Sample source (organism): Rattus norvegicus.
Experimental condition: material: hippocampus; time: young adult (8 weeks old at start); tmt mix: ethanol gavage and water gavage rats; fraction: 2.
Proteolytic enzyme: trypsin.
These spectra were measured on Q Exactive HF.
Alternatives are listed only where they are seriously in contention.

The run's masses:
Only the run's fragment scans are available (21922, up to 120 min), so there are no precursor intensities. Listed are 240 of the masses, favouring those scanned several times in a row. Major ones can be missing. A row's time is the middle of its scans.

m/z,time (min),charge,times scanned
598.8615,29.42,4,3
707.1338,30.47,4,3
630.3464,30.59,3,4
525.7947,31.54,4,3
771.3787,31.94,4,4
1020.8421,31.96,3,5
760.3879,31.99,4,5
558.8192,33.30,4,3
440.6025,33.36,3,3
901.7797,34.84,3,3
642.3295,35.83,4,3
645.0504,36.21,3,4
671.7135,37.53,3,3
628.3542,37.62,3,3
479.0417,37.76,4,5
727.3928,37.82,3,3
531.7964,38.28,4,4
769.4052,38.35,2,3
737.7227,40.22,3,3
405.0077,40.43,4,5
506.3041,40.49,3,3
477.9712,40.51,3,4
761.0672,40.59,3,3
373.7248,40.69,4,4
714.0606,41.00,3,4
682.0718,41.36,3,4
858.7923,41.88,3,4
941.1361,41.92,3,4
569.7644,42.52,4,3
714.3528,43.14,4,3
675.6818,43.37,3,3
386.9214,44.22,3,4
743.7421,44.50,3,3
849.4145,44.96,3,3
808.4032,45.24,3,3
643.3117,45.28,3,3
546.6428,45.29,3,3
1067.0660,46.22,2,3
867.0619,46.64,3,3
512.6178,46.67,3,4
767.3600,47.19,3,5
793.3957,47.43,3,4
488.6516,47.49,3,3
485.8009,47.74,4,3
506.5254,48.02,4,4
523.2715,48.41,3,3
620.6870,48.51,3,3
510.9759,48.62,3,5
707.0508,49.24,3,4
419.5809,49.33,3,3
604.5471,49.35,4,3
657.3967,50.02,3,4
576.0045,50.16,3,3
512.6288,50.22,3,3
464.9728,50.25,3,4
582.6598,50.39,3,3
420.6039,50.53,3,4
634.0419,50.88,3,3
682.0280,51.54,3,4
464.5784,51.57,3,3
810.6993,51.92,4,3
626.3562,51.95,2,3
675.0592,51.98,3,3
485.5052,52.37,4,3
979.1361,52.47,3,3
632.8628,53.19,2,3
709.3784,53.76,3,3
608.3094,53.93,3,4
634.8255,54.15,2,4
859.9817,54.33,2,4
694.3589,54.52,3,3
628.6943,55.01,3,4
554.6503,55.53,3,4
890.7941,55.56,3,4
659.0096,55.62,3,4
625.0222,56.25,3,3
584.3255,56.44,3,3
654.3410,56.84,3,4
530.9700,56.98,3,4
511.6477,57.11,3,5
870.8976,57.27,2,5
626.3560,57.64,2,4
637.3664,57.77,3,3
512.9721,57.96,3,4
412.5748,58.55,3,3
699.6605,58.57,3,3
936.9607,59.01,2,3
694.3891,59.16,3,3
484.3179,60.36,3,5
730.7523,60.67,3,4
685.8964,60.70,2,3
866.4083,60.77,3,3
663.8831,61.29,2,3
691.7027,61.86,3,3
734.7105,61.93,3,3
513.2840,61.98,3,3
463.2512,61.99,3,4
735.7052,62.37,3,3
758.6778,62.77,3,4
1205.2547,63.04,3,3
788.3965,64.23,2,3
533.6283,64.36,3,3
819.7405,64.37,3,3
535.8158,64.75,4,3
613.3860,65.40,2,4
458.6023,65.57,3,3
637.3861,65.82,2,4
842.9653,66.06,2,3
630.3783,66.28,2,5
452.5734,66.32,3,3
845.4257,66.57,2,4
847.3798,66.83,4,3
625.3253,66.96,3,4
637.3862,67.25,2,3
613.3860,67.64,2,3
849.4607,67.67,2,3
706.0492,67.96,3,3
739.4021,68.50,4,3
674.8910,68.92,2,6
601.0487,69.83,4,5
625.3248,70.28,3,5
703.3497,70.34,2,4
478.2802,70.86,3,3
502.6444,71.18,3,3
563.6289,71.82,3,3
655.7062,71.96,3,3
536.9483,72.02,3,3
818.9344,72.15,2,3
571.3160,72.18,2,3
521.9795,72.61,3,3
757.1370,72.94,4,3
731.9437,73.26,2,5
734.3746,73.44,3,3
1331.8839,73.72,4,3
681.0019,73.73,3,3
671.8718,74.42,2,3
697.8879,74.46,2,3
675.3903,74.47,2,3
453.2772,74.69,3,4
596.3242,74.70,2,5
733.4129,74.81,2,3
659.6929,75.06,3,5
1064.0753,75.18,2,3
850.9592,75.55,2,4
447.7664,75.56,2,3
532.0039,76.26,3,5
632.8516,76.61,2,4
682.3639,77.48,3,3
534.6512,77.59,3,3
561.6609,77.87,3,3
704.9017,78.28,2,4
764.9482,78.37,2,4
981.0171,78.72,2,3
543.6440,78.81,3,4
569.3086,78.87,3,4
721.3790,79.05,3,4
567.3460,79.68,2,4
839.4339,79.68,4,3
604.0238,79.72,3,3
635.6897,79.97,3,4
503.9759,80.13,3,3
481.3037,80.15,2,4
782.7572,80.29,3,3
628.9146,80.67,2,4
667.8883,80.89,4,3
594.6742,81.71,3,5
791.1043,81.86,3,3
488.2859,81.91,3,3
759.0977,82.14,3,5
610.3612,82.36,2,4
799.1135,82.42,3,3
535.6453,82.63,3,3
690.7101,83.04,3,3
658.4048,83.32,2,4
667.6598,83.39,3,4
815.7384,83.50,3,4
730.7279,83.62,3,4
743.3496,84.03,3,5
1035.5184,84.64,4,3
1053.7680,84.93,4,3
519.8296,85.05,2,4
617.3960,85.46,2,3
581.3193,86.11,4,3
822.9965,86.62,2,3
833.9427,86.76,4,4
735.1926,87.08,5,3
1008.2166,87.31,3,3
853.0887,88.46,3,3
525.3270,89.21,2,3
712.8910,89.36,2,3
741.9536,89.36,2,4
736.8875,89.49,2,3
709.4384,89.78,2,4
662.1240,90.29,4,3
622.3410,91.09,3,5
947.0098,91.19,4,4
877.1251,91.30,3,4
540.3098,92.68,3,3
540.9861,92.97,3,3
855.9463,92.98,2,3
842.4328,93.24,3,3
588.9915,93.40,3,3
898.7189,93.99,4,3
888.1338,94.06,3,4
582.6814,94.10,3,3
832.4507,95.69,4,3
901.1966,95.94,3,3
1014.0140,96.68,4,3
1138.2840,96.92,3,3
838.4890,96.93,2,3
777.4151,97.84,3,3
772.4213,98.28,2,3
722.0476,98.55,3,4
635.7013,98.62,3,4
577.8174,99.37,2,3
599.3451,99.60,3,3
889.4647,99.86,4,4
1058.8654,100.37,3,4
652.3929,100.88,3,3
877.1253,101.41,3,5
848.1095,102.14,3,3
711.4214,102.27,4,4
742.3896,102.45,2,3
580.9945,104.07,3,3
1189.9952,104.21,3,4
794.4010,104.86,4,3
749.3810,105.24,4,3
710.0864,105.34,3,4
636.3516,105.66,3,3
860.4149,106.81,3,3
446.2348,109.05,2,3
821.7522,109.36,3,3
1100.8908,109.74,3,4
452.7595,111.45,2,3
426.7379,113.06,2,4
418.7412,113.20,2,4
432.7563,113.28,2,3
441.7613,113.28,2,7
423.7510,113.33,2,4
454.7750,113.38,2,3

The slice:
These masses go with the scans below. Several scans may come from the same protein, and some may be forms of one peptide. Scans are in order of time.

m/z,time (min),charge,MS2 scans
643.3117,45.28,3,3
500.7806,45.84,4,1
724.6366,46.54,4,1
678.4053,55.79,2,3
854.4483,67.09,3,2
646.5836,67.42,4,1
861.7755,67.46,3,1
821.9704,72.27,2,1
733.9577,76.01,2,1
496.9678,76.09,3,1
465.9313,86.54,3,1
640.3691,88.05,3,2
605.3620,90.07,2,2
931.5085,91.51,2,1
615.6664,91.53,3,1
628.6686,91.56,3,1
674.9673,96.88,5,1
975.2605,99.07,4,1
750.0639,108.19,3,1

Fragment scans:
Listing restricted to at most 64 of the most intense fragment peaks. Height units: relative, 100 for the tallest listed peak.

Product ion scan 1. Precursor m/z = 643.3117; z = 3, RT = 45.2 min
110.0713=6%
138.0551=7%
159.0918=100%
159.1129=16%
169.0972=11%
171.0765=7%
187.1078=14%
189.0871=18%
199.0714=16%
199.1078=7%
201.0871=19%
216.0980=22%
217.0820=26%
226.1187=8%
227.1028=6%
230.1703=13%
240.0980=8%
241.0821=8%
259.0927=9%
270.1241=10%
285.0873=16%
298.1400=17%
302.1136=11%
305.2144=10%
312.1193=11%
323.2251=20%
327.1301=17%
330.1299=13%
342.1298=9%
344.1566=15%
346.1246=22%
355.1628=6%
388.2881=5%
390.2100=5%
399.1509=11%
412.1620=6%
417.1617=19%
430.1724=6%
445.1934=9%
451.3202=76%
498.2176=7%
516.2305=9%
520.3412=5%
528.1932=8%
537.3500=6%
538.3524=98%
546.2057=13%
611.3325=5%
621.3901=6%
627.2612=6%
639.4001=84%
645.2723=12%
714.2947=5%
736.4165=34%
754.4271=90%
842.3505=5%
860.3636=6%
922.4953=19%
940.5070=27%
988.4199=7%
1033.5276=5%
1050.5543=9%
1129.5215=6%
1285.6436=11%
Rank 1: VSEEAESQQWDTSK[TMTpro]
Estimated confidence: 99%
Alternatives: none close
From: Spectrin beta chain (Sptbn1, A6JQC5)
Annotation: 451.3202 y1 | 538.3524 y2 | 639.4001 y3 | 754.4271 y4 | 940.5070 y5 | 187.1078 b2 | 445.1934 b4 | 516.2305 b5 | 645.2723 b6 | 860.3636 b8 | 988.4199 b9 | 520.3412 y2-H2O | 621.3901 y3-H2O | 736.4165 y4-H2O | 922.4953 y5-H2O | 1050.5543 y6-H2O | 169.0972 b2-H2O | 298.1400 b3-H2O | 498.2176 b5-H2O | 627.2612 b6-H2O | 714.2947 b7-H2O | 842.3505 b8-H2O | 159.1129 a2 | 171.0765 TS-H2O internal | 189.0871 TS internal | 199.0714 SE-H2O internal | 201.0871 EA internal | 216.0980 SQ internal | 217.0820 SE internal | 241.0821 EE-H2O internal | 259.0927 EE internal | 302.1136 WD internal | 312.1193 EEA-H2O internal | 330.1299 EEA internal | 344.1566 SQQ internal | 346.1246 SEE internal | 417.1617 SEEA internal | 430.1724 QWD internal | 159.0918 imm W | 305.2144 intact tag

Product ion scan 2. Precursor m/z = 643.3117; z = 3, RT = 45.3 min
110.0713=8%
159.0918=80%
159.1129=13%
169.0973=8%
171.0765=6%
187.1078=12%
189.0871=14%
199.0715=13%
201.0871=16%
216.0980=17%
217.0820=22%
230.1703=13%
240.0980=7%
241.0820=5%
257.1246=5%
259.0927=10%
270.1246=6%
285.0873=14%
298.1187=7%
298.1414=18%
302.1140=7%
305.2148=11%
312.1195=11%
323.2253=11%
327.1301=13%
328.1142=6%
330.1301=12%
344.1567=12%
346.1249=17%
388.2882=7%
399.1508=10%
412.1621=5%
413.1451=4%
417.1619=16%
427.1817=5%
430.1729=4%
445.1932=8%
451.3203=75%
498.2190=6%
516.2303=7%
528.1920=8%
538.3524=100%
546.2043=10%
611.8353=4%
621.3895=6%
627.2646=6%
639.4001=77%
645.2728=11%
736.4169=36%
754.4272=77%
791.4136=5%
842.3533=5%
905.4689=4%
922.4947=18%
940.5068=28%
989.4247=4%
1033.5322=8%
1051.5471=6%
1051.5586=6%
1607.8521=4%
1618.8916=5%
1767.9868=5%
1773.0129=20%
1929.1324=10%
The same precursor as scan 1 and at about the same time. The peaks in common include scan 1's b4, b5, b6, y1, y2, y3, y4 and y5.
Rank 1: VSEEAESQQWDTSK[TMTpro]
Estimated confidence: 99%
Alternatives: none close
From: Spectrin beta chain (Sptbn1, A6JQC5)
Annotation: 451.3203 y1 | 538.3524 y2 | 639.4001 y3 | 754.4272 y4 | 940.5068 y5 | 187.1078 b2 | 445.1932 b4 | 516.2303 b5 | 645.2728 b6 | 621.3895 y3-H2O | 736.4169 y4-H2O | 922.4947 y5-H2O | 1051.5471 y6-NH3 | 169.0973 b2-H2O | 298.1414 b3-H2O | 427.1817 b4-H2O | 498.2190 b5-H2O | 627.2646 b6-H2O | 842.3533 b8-H2O | 159.1129 a2 | 171.0765 TS-H2O internal | 189.0871 TS internal | 199.0715 SE-H2O internal | 201.0871 EA internal | 216.0980 SQ internal | 217.0820 SE internal | 241.0820 EE-H2O internal | 257.1246 QQ internal | 259.0927 EE internal | 302.1140 WD internal | 312.1195 EEA-H2O internal | 328.1142 SEE-H2O internal | 330.1301 EEA internal | 344.1567 SQQ internal | 346.1249 SEE internal | 417.1619 SEEA internal | 430.1729 QWD internal | 159.0918 imm W | 305.2148 intact tag

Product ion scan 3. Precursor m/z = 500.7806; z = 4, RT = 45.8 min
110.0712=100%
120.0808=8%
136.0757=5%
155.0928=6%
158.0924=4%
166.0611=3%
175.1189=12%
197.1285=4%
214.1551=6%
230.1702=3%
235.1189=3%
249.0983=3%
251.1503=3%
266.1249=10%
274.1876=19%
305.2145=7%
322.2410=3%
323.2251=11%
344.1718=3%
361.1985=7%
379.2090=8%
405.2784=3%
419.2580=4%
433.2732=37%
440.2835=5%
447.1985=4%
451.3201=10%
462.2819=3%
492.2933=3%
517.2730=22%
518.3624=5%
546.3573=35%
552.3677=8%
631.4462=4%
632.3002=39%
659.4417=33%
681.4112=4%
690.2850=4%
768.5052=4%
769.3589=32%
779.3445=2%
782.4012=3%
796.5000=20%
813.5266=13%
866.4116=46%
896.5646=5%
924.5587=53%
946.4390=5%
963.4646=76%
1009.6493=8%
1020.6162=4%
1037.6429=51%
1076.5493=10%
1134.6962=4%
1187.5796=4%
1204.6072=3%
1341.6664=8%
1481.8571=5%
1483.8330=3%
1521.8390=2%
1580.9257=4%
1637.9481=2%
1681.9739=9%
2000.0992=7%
Rank 1: [TMTpro]-QLLHQLPPHDNEVR
Estimated confidence: 99%
Alternatives: none close
From: Prickle planar cell polarity protein 2 (Prickle2, A0ABK0LLG8)
Annotation: 175.1189 y1 | 274.1876 y2 | 517.2730 y4 | 632.3002 y5 | 769.3589 y6 | 866.4116 y7 | 963.4646 y8 | 1076.5493 y9 | 1204.6072 y10 | 1341.6664 y11 | 433.2732 b1 | 546.3573 b2 | 659.4417 b3 | 796.5000 b4 | 924.5587 b5 | 1037.6429 b6 | 1134.6962 b7 | 1483.8330 b10 | 158.0924 y1-NH3 | 946.4390 y8-NH3 | 1187.5796 y10-NH3 | 1020.6162 b6-NH3 | 405.2784 a1 | 518.3624 a2 | 631.4462 a3 | 768.5052 a4 | 896.5646 a5 | 1009.6493 a6 | 2000.0992 p | 235.1189 PH internal | 251.1503 LH internal | 266.1249 HQ internal | 379.2090 LHQ internal | 447.1985 PPHD internal | 492.2933 LLHQ internal | 690.2850 PPHDNE internal | 110.0712 imm H | 305.2145 intact tag

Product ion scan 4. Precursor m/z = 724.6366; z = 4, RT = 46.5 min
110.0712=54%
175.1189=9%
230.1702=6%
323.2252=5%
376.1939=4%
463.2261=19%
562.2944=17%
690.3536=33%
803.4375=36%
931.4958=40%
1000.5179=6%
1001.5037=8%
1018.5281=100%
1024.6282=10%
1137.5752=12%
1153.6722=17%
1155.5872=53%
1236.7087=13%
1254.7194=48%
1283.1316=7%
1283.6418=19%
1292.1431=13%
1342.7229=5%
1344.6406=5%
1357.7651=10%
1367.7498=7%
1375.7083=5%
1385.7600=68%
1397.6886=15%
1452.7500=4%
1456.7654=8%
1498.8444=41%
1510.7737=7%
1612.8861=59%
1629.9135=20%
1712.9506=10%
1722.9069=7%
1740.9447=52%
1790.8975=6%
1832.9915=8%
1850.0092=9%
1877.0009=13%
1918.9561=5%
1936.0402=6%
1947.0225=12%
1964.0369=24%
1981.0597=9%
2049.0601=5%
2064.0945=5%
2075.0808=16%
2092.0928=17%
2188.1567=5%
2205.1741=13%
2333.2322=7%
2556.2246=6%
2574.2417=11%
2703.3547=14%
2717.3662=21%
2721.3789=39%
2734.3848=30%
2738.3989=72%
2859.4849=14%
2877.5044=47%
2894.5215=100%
Rank 1: [TMTpro]-GK[TMTpro]TEETMLNQHSQLQVSSNR
Estimated confidence: 99%
Alternatives: none close
From: Prickle planar cell polarity protein 2 (Prickle2, A0ABK0LLG8)
Annotation: 175.1189 y1 | 376.1939 y3 | 463.2261 y4 | 562.2944 y5 | 690.3536 y6 | 803.4375 y7 | 931.4958 y8 | 1018.5281 y9 | 1155.5872 y10 | 1283.6418 y11 | 1397.6886 y12 | 1510.7737 y13 | 1024.6282 b4 | 1153.6722 b5 | 1254.7194 b6 | 1385.7600 b7 | 1498.8444 b8 | 1612.8861 b9 | 1740.9447 b10 | 1000.5179 y9-H2O | 1001.5037 y9-NH3 | 1137.5752 y10-H2O | 1236.7087 b6-H2O | 1367.7498 b7-H2O | 1947.0225 b12-H2O | 2075.0808 b13-H2O | 2188.1567 b14-H2O | 1357.7651 a7 | 1712.9506 a10 | 110.0712 imm H

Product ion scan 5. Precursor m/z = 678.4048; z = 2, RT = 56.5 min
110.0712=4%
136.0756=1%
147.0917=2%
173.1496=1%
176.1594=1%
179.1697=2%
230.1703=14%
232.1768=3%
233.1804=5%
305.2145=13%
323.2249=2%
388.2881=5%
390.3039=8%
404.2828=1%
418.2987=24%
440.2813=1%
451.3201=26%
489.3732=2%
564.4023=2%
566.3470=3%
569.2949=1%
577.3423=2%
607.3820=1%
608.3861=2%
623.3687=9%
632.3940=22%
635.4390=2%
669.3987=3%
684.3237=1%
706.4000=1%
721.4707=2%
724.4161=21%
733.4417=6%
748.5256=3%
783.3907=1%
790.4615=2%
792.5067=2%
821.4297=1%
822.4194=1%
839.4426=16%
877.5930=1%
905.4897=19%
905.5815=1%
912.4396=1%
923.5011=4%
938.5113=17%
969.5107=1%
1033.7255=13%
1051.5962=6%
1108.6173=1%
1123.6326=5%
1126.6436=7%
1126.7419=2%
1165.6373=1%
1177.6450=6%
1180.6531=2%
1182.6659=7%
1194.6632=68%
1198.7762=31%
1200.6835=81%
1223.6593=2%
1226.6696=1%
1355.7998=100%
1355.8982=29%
Rank 1: [TMTpro]-LVDTGDK[TMTpro]
Estimated confidence: 99%
Alternatives: none close
From: Spectrin beta chain (Sptbn1, A6JQC5)
Annotation: 451.3201 y1 | 566.3470 y2 | 623.3687 y3 | 724.4161 y4 | 839.4426 y5 | 938.5113 y6 | 418.2987 b1 | 632.3940 b3 | 733.4417 b4 | 790.4615 b5 | 905.4897 b6 | 706.4000 y4-H2O | 821.4297 y5-H2O | 822.4194 y5-NH3 | 390.3039 a1 | 489.3732 a2 | 669.3987 p-H2O 2+ | 1355.7998 p | 305.2145 intact tag

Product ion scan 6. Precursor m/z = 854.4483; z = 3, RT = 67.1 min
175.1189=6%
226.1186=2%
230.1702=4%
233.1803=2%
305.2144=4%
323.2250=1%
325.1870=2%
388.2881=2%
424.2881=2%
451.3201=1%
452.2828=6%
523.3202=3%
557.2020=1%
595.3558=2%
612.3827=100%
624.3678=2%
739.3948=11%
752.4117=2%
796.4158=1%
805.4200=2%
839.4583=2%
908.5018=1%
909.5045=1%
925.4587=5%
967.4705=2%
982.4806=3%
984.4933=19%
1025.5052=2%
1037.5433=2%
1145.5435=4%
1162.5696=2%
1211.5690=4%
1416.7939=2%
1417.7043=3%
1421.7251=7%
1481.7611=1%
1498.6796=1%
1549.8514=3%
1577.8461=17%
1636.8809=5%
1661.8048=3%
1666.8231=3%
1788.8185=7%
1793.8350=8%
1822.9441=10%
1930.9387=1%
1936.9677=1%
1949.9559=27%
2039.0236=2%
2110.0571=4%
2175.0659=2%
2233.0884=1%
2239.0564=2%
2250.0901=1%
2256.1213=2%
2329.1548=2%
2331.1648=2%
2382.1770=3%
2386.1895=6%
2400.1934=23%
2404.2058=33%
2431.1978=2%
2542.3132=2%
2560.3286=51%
Rank 1: [TMTpro]-FATDGEGYK[TMTpro]PC[Carbamidomethyl]DPQVIR
Estimated confidence: 99%
Alternatives: none close
From: Spectrin beta chain (Sptbn1, A6JQC5)
Annotation: 175.1189 y1 | 612.3827 y5 | 984.4933 y8 | 1416.7939 y9 | 1636.8809 y11 | 1822.9441 y13 | 2039.0236 y15 | 2110.0571 y16 | 452.2828 b1 | 523.3202 b2 | 624.3678 b3 | 739.3948 b4 | 796.4158 b5 | 925.4587 b6 | 982.4806 b7 | 1145.5435 b8 | 1577.8461 b9 | 1949.9559 b12 | 2175.0659 b14 | 595.3558 y5-NH3 | 967.4705 y8-NH3 | 2256.1213 b15-H2O | 424.2881 a1 | 1549.8514 a9 | 226.1186 PQ internal | 325.1870 PQV internal | 805.4200 K[TMTpro]PC[Carbamidomethyl]D internal | 305.2144 intact tag

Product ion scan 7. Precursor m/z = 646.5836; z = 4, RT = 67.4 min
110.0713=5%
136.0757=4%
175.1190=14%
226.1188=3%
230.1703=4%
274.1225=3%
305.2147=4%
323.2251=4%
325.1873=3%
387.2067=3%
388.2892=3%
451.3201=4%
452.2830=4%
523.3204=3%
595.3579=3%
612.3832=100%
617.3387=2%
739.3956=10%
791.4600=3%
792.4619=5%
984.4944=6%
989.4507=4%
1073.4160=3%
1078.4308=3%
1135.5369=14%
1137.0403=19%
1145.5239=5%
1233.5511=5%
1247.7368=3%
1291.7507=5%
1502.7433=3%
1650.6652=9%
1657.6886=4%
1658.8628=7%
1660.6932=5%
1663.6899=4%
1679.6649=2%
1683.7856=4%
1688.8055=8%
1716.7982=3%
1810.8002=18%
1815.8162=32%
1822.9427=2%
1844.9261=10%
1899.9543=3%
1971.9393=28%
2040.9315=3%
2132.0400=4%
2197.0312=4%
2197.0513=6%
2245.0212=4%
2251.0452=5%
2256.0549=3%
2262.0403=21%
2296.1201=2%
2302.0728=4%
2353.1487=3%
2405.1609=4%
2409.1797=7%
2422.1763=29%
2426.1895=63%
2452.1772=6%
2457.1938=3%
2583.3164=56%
Against scan 6, this peptide measures about 21.98 Da heavier. Shared peaks include that scan's b1, b2, b4, y1 and y5. Shifted by that mass: that scan's b12 to 1971.9393, b14 to 2197.0513, y11 to 1658.8628, y13 to 1844.9261, y16 to 2132.0400.
Rank 1: [TMTpro]-FATDGEGYK[TMTpro]PC[Carbamidomethyl]DPQVIR plus a sodium ion in place of a proton (+21.982 Da), site not determined
Estimated confidence: 90%
Alternatives: none close
From: Spectrin beta chain (Sptbn1, A6JQC5)
Annotation: 175.1190 y1 | 612.3832 y5 | 1658.8628 y11 | 1844.9261 y13 | 2132.0400 y16 | 452.2830 b1 | 523.3204 b2 | 739.3956 b4 | 1971.9393 b12 | 2197.0513 b14 | 2296.1201 b15 | 595.3579 y5-NH3 | 989.4507 y8-NH3 | 2583.3164 p | 325.1873 PQV internal | 136.0757 imm Y | 305.2147 intact tag

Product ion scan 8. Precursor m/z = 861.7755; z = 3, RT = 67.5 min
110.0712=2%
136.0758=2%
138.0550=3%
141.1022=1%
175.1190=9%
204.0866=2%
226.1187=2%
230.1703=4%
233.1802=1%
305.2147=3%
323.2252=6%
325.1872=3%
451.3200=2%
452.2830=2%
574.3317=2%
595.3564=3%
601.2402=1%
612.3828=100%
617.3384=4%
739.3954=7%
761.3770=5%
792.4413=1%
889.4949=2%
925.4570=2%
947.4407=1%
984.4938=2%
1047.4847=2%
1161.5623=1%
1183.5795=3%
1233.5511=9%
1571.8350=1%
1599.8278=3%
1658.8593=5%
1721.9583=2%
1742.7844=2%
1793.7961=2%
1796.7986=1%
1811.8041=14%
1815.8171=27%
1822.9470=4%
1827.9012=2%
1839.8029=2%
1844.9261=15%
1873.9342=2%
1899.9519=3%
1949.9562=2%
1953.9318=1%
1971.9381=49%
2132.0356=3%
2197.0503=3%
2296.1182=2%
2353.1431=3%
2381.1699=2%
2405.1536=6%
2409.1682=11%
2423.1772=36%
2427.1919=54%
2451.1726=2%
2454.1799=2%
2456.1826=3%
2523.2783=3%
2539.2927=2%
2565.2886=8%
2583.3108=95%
The same neutral mass as scan 7, at another charge and at about the same time. A modification may sit on another residue here, which would move the fragments between the two sites. The peaks in common include that scan's b4, b12, b14, b15, y1, y5, y13 and y16.
Rank 1: [TMTpro]-FATDGEGYK[TMTpro]PC[Carbamidomethyl]DPQVIR and a sodium ion in place of a proton (+21.982 Da), position not fixed by the fragments
Estimated confidence: 90%
Alternatives: none close
From: Spectrin beta chain (Sptbn1, A6JQC5)
Annotation: 175.1190 y1 | 612.3828 y5 | 984.4938 y8 | 1844.9261 y13 | 2132.0356 y16 | 452.2830 b1 | 739.3954 b4 | 947.4407 b6 | 1599.8278 b9 | 1971.9381 b12 | 2197.0503 b14 | 2296.1182 b15 | 595.3564 y5-NH3 | 1827.9012 y13-NH3 | 1953.9318 b12-H2O | 1571.8350 a9 | 2583.3108 p | 325.1872 PQV internal | 136.0758 imm Y | 305.2147 intact tag

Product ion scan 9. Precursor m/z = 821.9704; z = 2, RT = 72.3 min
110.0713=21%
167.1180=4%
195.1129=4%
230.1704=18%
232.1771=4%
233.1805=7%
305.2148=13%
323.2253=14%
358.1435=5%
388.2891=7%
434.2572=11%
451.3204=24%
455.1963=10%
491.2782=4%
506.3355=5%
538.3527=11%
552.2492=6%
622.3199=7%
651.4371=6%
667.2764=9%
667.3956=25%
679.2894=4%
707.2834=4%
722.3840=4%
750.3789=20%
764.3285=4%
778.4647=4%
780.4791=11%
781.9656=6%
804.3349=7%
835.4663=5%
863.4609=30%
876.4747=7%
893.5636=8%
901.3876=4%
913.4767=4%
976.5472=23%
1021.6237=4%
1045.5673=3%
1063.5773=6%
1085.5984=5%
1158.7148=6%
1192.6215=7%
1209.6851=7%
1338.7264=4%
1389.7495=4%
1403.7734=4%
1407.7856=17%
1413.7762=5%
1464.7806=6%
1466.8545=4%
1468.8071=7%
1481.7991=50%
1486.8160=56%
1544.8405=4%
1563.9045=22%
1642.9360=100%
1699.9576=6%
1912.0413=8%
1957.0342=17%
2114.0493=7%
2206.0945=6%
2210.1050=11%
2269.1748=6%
Rank 1: [TMTpro]-EGMQLISEK[TMTpro]
Estimated confidence: 99%
Alternatives: none close
From: Spectrin beta chain (Sptbn1, A6JQC5)
Annotation: 451.3204 y1 | 667.3956 y3 | 780.4791 y4 | 893.5636 y5 | 1021.6237 y6 | 1209.6851 y8 | 434.2572 b1 | 491.2782 b2 | 622.3199 b3 | 750.3789 b4 | 863.4609 b5 | 976.5472 b6 | 1063.5773 b7 | 1192.6215 b8 | 1045.5673 b7-H2O | 722.3840 a4 | 835.4663 a5 | 1642.9360 p | 305.2148 intact tag

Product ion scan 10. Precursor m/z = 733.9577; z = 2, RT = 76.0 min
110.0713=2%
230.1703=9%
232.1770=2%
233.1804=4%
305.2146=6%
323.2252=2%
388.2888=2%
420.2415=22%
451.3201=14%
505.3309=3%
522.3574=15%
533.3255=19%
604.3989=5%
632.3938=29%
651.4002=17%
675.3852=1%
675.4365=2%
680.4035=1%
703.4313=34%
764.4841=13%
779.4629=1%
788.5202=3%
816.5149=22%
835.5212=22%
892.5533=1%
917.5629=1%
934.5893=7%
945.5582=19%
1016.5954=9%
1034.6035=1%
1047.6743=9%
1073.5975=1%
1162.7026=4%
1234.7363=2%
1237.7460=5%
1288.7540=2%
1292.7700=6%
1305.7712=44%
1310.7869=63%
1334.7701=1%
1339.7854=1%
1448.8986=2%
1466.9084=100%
Rank 1: [TMTpro]-DLVAIEAK[TMTpro]
Estimated confidence: 99%
Alternatives: none close
From: Spectrin beta chain (Sptbn1, A6JQC5)
Annotation: 451.3201 y1 | 522.3574 y2 | 651.4002 y3 | 764.4841 y4 | 835.5212 y5 | 934.5893 y6 | 1047.6743 y7 | 420.2415 b1 | 533.3255 b2 | 632.3938 b3 | 703.4313 b4 | 816.5149 b5 | 945.5582 b6 | 1016.5954 b7 | 917.5629 y6-NH3 | 505.3309 a2 | 604.3989 a3 | 675.4365 a4 | 788.5202 a5 | 1466.9084 p | 305.2146 intact tag

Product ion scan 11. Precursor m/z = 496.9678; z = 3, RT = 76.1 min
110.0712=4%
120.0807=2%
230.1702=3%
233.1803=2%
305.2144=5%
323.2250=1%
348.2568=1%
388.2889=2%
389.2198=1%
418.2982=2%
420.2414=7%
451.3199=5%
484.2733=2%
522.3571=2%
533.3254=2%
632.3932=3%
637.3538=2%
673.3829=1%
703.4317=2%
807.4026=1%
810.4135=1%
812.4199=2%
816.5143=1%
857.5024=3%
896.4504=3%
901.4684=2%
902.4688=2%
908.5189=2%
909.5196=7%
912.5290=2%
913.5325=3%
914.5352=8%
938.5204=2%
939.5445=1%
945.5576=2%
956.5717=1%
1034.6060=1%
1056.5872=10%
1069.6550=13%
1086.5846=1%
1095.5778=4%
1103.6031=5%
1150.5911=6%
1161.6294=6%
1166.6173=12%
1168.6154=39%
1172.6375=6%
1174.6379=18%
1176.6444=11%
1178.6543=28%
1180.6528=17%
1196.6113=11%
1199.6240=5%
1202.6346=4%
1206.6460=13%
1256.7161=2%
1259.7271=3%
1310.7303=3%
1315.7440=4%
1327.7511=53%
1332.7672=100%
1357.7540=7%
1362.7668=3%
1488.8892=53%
Rank 1: [TMTpro]-DLVAIEAK[TMTpro] with a sodium ion in place of a proton (+21.982 Da); the site is not settled
Estimated confidence: 40%
Alternatives: none close
From: Spectrin beta chain (Sptbn1, A6JQC5), if the peptide is right
Annotation: 451.3199 y1 | 522.3571 y2 | 673.3829 y3 | 857.5024 y5 | 956.5717 y6 | 1069.6550 y7 | 420.2414 b1 | 533.3254 b2 | 632.3932 b3 | 703.4317 b4 | 816.5143 b5 | 939.5445 y6-NH3 | 1488.8892 p | 305.2144 intact tag

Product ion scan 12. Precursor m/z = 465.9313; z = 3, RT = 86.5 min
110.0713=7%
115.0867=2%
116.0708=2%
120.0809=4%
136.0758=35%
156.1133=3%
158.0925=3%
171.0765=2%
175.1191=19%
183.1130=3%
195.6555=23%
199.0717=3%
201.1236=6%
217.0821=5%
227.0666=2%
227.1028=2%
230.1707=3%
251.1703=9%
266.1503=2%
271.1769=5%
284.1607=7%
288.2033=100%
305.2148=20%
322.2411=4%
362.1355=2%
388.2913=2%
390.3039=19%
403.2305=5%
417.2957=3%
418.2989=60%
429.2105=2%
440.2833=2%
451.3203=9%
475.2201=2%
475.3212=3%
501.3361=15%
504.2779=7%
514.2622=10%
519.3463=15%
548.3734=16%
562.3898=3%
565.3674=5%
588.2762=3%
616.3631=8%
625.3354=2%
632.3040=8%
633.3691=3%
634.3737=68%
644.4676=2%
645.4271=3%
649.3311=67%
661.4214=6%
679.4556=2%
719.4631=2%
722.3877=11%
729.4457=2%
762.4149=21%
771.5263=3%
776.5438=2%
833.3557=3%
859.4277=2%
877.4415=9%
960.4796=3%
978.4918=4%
Rank 1: [TMTpro]-ITDLYT[Dehydrated]DLR
Estimated confidence: 45%
Alternatives: none close
From: Spectrin beta chain (Sptbn1, A6JQC5), if the peptide is right
Annotation: 175.1191 y1 | 288.2033 y2 | 403.2305 y3 | 649.3311 y5 | 762.4149 y6 | 877.4415 y7 | 978.4918 y8 | 418.2989 b1 | 519.3463 b2 | 634.3737 b3 | 158.0925 y1-NH3 | 271.1769 y2-NH3 | 632.3040 y5-NH3 | 859.4277 y7-H2O | 960.4796 y8-H2O | 501.3361 b2-H2O | 616.3631 b3-H2O | 729.4457 b4-H2O | 390.3039 a1 | 171.0765 T[Dehydrated]D-CO internal | 199.0717 T[Dehydrated]D internal | 217.0821 TD internal | 362.1355 YT[Dehydrated]D internal | 475.2201 DLYT[Dehydrated] internal | 136.0758 imm Y | 305.2148 intact tag

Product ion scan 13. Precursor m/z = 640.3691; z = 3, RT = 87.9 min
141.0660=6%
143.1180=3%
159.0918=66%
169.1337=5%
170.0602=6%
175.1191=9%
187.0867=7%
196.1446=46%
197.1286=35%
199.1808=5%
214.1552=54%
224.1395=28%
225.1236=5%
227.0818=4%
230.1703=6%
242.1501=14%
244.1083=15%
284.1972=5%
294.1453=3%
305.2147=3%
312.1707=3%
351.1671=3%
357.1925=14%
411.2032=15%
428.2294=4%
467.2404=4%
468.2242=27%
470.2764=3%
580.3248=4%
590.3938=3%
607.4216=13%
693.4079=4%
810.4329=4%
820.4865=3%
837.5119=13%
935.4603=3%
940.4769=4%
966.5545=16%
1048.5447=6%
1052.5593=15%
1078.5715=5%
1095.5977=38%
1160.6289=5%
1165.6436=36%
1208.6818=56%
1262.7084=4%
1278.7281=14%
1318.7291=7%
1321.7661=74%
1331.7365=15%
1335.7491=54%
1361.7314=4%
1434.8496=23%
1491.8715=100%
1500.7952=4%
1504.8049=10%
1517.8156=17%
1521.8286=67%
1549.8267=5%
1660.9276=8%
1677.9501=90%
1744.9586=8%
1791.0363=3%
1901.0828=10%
Rank 1: QLWGLLIEETEK[TMTpro]R
Estimated confidence: 99%
Alternatives: none close
From: Spectrin beta chain (Sptbn1, A6JQC5)
Annotation: 175.1191 y1 | 607.4216 y2 | 837.5119 y4 | 966.5545 y5 | 1095.5977 y6 | 1208.6818 y7 | 1321.7661 y8 | 1434.8496 y9 | 1491.8715 y10 | 1677.9501 y11 | 1791.0363 y12 | 242.1501 b2 | 428.2294 b3 | 590.3938 y2-NH3 | 820.4865 y4-NH3 | 1078.5715 y6-NH3 | 1660.9276 y11-NH3 | 224.1395 b2-H2O | 225.1236 b2-NH3 | 411.2032 b3-NH3 | 467.2404 b4-H2O | 468.2242 b4-NH3 | 580.3248 b5-H2O | 693.4079 b6-H2O | 214.1552 a2 | 244.1083 WG internal | 284.1972 GLL internal | 357.1925 LWG internal | 470.2764 LWGL internal | 159.0918 imm W | 305.2147 intact tag

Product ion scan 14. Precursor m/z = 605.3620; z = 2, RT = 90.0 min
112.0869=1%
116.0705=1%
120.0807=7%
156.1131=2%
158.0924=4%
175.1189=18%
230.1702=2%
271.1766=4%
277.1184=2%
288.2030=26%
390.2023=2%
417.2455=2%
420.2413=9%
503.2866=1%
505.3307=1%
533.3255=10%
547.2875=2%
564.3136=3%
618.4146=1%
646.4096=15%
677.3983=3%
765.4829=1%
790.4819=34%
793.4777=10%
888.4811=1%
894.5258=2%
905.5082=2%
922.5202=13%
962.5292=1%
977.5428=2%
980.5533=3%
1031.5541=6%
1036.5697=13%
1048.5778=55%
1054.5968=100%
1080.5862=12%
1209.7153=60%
Rank 1: [TMTpro]-DIIFELR
Estimated confidence: 50%
Alternatives: [TMTpro]-DLLFEIR (confidence 50%)
From: Exocyst complex component 6 (Exoc6, O54923)
Annotation, taking the likeliest candidate: 175.1189 y1 | 288.2030 y2 | 417.2455 y3 | 564.3136 y4 | 677.3983 y5 | 790.4819 y6 | 420.2413 b1 | 533.3255 b2 | 646.4096 b3 | 793.4777 b4 | 922.5202 b5 | 158.0924 y1-NH3 | 271.1766 y2-NH3 | 547.2875 y4-NH3 | 505.3307 a2 | 618.4146 a3 | 765.4829 a4 | 894.5258 a5 | 1209.7153 p | 390.2023 IFE internal | 503.2866 IIFE internal | 112.0869 imm R-NH3 | 120.0807 imm F

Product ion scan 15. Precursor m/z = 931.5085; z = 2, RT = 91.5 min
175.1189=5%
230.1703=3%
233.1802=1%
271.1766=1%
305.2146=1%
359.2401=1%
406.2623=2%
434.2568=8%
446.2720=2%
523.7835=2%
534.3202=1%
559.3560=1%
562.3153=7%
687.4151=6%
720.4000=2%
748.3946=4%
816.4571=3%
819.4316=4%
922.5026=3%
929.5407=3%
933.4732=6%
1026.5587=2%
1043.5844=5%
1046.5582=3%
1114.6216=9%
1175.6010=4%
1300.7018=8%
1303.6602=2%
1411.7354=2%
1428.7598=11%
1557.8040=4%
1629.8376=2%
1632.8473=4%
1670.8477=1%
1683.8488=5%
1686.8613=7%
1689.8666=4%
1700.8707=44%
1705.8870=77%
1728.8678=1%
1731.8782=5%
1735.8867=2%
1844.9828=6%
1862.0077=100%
Rank 1: [TMTpro]-EQWANLEQLSAIR
Estimated confidence: 99%
Alternatives: none close
From: Spectrin beta chain (Sptbn1, A6JQC5)
Annotation: 175.1189 y1 | 359.2401 y3 | 446.2720 y4 | 559.3560 y5 | 687.4151 y6 | 816.4571 y7 | 929.5407 y8 | 1043.5844 y9 | 1114.6216 y10 | 1300.7018 y11 | 1428.7598 y12 | 434.2568 b1 | 562.3153 b2 | 748.3946 b3 | 819.4316 b4 | 933.4732 b5 | 1046.5582 b6 | 1175.6010 b7 | 1303.6602 b8 | 271.1766 y2-NH3 | 1026.5587 y9-NH3 | 1411.7354 y12-NH3 | 406.2623 a1 | 534.3202 a2 | 720.4000 a3 | 922.5026 p-H2O 2+ | 1862.0077 p | 305.2146 intact tag

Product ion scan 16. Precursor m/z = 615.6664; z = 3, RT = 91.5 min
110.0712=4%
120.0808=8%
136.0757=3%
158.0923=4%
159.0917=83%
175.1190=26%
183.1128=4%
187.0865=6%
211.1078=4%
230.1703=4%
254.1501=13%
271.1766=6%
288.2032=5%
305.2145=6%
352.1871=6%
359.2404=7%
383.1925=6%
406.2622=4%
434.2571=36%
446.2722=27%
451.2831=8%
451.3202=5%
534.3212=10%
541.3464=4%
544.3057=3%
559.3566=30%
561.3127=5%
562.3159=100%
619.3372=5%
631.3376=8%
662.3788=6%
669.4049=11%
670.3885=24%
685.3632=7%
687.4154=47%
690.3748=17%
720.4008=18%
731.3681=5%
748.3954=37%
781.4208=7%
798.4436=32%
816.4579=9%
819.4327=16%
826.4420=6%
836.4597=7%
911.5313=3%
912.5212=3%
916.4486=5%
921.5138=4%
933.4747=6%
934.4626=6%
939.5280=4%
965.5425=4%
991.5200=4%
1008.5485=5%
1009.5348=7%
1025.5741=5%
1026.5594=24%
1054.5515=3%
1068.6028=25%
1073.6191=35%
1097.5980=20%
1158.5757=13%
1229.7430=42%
Compared with scan 15, this peptide measures about 17.03 Da lighter. Recurring here: scan 15's b3, b4, y1, y3, y4, y5, y6 and y7. Moved by the same mass: scan 15's b5 to 916.4486, b7 to 1158.5757, y9 to 1026.5594, y10 to 1097.5980.
Rank 1: [TMTpro]-EQWAN[Ammonia-loss]LEQLSAIR
Estimated confidence: 70%
Alternatives: none close
From: Spectrin beta chain (Sptbn1, A6JQC5), if the peptide is right
Annotation: 175.1190 y1 | 288.2032 y2 | 359.2404 y3 | 446.2722 y4 | 559.3566 y5 | 687.4154 y6 | 816.4579 y7 | 1026.5594 y9 | 1097.5980 y10 | 434.2571 b1 | 562.3159 b2 | 748.3954 b3 | 819.4327 b4 | 916.4486 b5 | 1158.5757 b7 | 158.0923 y1-NH3 | 271.1766 y2-NH3 | 541.3464 y5-H2O | 669.4049 y6-H2O | 670.3885 y6-NH3 | 798.4436 y7-H2O | 911.5313 y8-H2O | 912.5212 y8-NH3 | 1008.5485 y9-H2O | 1009.5348 y9-NH3 | 544.3057 b2-H2O | 731.3681 b3-NH3 | 406.2622 a1 | 534.3212 a2 | 720.4008 a3 | 183.1128 N[Ammonia-loss]L-CO internal | 211.1078 N[Ammonia-loss]L internal | 159.0917 imm W | 305.2145 intact tag

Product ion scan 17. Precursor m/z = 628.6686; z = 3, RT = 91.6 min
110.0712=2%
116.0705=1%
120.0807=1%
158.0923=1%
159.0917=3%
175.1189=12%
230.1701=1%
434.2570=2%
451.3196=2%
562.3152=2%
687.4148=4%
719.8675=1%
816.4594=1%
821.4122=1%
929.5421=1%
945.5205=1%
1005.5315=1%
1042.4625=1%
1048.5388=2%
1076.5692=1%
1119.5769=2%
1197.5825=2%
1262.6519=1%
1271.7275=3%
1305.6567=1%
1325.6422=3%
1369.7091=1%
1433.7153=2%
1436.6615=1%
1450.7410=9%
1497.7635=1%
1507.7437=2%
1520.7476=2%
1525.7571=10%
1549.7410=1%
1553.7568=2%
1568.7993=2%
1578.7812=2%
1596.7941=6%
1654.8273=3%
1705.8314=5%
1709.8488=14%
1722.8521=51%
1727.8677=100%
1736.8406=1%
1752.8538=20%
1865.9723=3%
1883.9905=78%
Rank 1: no peptide assigned

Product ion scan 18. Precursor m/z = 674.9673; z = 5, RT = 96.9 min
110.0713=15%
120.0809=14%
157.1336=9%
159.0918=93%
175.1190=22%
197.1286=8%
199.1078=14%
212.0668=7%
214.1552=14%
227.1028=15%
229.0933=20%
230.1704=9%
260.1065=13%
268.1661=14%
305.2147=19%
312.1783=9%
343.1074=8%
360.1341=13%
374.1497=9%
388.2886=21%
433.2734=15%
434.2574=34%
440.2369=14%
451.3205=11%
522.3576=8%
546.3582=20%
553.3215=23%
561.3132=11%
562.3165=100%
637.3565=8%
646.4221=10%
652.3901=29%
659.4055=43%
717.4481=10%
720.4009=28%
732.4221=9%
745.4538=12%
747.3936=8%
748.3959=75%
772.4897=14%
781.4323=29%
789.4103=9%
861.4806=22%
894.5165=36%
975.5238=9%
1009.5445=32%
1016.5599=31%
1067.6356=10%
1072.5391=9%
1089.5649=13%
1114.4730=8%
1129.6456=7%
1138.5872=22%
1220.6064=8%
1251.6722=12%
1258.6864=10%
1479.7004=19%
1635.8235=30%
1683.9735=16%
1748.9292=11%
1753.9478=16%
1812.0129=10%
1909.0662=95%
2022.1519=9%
Rank 1: [TMTpro]-EQWLNNMQIPEK[TMTpro]LEDLEVIQHR
Estimated confidence: 99%
Alternatives: none close
From: Spectrin beta chain (Sptbn1, A6JQC5)
Annotation: 175.1190 y1 | 312.1783 y2 | 440.2369 y3 | 553.3215 y4 | 652.3901 y5 | 781.4323 y6 | 894.5165 y7 | 1009.5445 y8 | 1138.5872 y9 | 1251.6722 y10 | 1683.9735 y11 | 637.3565 y13 3+ | 434.2574 b1 | 562.3165 b2 | 748.3959 b3 | 861.4806 b4 | 975.5238 b5 | 1089.5649 b6 | 1220.6064 b7 | 1072.5391 b6-NH3 | 720.4009 a3 | 199.1078 PE-CO internal | 227.1028 PE internal | 229.0933 NN internal | 260.1065 MQ internal | 360.1341 NNM internal | 374.1497 NMQ internal | 659.4055 PEK[TMTpro] internal | 772.4897 IPEK[TMTpro] internal | 1016.5599 PEK[TMTpro]LED internal | 110.0713 imm H | 159.0918 imm W | 305.2147 intact tag

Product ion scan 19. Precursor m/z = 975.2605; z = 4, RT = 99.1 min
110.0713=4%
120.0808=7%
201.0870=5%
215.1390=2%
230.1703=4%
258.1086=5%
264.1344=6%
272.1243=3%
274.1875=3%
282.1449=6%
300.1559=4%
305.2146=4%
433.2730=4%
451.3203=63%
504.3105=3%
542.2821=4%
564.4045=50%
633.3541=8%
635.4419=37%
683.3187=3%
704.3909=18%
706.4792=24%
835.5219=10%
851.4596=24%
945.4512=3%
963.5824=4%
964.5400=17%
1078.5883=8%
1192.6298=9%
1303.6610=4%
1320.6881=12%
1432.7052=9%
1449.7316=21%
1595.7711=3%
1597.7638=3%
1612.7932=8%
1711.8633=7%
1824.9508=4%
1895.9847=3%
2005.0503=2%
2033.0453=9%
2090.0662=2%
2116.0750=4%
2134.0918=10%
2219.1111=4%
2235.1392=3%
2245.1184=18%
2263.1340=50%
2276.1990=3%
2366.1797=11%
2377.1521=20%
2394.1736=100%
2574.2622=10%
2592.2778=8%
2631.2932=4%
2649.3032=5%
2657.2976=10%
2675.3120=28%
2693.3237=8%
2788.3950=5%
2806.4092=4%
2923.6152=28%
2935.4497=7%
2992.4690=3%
Rank 1: [TMTpro]-QAEAFLNNQEYVLAHTEMPTTLEGAEAAIK[TMTpro]
Estimated confidence: 99%
Alternatives: none close
From: Spectrin beta chain (Sptbn1, A6JQC5)
Annotation: 451.3203 y1 | 564.4045 y2 | 635.4419 y3 | 706.4792 y4 | 835.5219 y5 | 963.5824 y7 | 433.2730 b1 | 504.3105 b2 | 633.3541 b3 | 704.3909 b4 | 851.4596 b5 | 964.5400 b6 | 1078.5883 b7 | 1192.6298 b8 | 1320.6881 b9 | 1449.7316 b10 | 1612.7932 b11 | 1711.8633 b12 | 1824.9508 b13 | 1895.9847 b14 | 2033.0453 b15 | 2134.0918 b16 | 2263.1340 b17 | 2394.1736 b18 | 2592.2778 b20 | 2693.3237 b21 | 2806.4092 b22 | 2935.4497 b23 | 2992.4690 b24 | 1303.6610 b9-NH3 | 1432.7052 b10-NH3 | 1595.7711 b11-NH3 | 2116.0750 b16-H2O | 2245.1184 b17-H2O | 2377.1521 b18-NH3 | 2574.2622 b20-H2O | 2675.3120 b21-H2O | 2788.3950 b22-H2O | 2005.0503 a15 | 2235.1392 a17 | 2366.1797 a18 | 201.0870 AE internal | 215.1390 TL internal | 258.1086 QE internal | 272.1243 AEA internal | 282.1449 PTT-H2O internal | 300.1559 PTT internal | 542.2821 PTTLE internal | 110.0713 imm H | 120.0808 imm F | 305.2146 intact tag

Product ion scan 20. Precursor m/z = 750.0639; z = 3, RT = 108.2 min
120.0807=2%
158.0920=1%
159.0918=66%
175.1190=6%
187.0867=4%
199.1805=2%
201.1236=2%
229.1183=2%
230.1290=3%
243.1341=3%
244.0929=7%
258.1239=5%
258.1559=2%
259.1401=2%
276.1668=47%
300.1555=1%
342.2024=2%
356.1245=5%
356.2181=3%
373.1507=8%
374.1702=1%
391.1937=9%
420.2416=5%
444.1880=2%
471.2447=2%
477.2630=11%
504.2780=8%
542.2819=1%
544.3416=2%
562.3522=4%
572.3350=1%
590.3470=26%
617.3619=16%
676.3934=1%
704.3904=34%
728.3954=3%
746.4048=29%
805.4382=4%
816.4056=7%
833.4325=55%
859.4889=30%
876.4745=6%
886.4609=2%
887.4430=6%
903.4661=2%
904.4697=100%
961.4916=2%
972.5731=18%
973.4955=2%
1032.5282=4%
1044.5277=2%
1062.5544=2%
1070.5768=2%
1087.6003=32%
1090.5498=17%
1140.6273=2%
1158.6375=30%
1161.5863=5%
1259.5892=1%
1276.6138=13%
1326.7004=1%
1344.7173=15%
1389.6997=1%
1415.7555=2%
Rank 1: [TMTpro]-DGLNEAWADLLELIDTR
Estimated confidence: 99%
Alternatives: none close
From: Spectrin beta chain (Sptbn1, A6JQC5)
Annotation: 175.1190 y1 | 276.1668 y2 | 391.1937 y3 | 504.2780 y4 | 617.3619 y5 | 746.4048 y6 | 859.4889 y7 | 972.5731 y8 | 1087.6003 y9 | 1158.6375 y10 | 1344.7173 y11 | 1415.7555 y12 | 886.4609 y15 2+ | 420.2416 b1 | 477.2630 b2 | 590.3470 b3 | 704.3904 b4 | 833.4325 b5 | 904.4697 b6 | 1090.5498 b7 | 1161.5863 b8 | 1276.6138 b9 | 1389.6997 b10 | 158.0920 y1-NH3 | 258.1559 y2-H2O | 259.1401 y2-NH3 | 374.1702 y3-NH3 | 728.3954 y6-H2O | 1070.5768 y9-NH3 | 1140.6273 y10-H2O | 1326.7004 y11-H2O | 572.3350 b3-H2O | 816.4056 b5-NH3 | 887.4430 b6-NH3 | 1259.5892 b9-NH3 | 562.3522 a3 | 676.3934 a4 | 805.4382 a5 | 876.4745 a6 | 1062.5544 a7 | 201.1236 DL-CO internal | 229.1183 DL internal | 230.1290 AW-CO internal | 243.1341 LE internal | 244.0929 NE internal | 258.1239 AW internal | 300.1555 ADL internal | 342.2024 DLL internal | 356.2181 LLE internal | 373.1507 WAD internal | 444.1880 AWAD internal | 471.2447 DLLE internal | 159.0918 imm W

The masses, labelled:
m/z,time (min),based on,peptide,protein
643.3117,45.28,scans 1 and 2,VSEEAESQQWDTSK[TMTpro],Sptbn1
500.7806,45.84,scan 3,[TMTpro]-QLLHQLPPHDNEVR,Prickle2
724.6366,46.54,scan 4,[TMTpro]-GK[TMTpro]TEETMLNQHSQLQVSSNR,Prickle2
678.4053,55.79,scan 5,[TMTpro]-LVDTGDK[TMTpro],Sptbn1
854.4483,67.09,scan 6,[TMTpro]-FATDGEGYK[TMTpro]PC[Carbamidomethyl]DPQVIR,Sptbn1
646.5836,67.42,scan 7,"[TMTpro]-FATDGEGYK[TMTpro]PC[Carbamidomethyl]DPQVIR, carrying a sodium ion in place of a proton (+21.982 Da) at an undetermined site",Sptbn1
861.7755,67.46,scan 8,[TMTpro]-FATDGEGYK[TMTpro]PC[Carbamidomethyl]DPQVIR + a sodium ion in place of a proton (+21.982 Da) (site open),Sptbn1
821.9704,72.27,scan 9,[TMTpro]-EGMQLISEK[TMTpro],Sptbn1
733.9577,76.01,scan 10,[TMTpro]-DLVAIEAK[TMTpro],Sptbn1
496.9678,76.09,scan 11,[TMTpro]-DLVAIEAK[TMTpro] + a sodium ion in place of a proton (+21.982 Da) (site open) (only a guess),"Sptbn1, if the peptide is right"
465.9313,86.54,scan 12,[TMTpro]-ITDLYT[Dehydrated]DLR (only a guess),"Sptbn1, if the peptide is right"
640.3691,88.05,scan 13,QLWGLLIEETEK[TMTpro]R,Sptbn1
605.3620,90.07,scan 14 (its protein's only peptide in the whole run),[TMTpro]-DIIFELR (I or L uncertain),Exoc6 (rests on one peptide)
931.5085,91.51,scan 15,[TMTpro]-EQWANLEQLSAIR,Sptbn1
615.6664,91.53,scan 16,[TMTpro]-EQWAN[Ammonia-loss]LEQLSAIR (uncertain),"Sptbn1, if the peptide is right"
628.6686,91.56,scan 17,unassigned,-
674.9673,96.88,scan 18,[TMTpro]-EQWLNNMQIPEK[TMTpro]LEDLEVIQHR,Sptbn1
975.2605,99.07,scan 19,[TMTpro]-QAEAFLNNQEYVLAHTEMPTTLEGAEAAIK[TMTpro],Sptbn1
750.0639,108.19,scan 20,[TMTpro]-DGLNEAWADLLELIDTR,Sptbn1

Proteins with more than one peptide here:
- Scans 1, 2, 5, 6, 7, 8, 9, 10, 13, 15, 18, 19 and 20: 10 peptides of Spectrin beta chain (Sptbn1, A6JQC5). These scans cover residues 594-610, 724-736, 869-890, 1004-1011, 1180-1209, 1336-1344, 1572-1584, 1781-1797, 1907-1913 and 2109-2122 of its 2363 residues. Scans 11, 12 and 16 may belong here too.
- Scans 3 and 4: 2 peptides of Prickle planar cell polarity protein 2 (Prickle2, A0ABK0LLG8). These scans cover residues 75-88 and 345-364 of its 847 residues.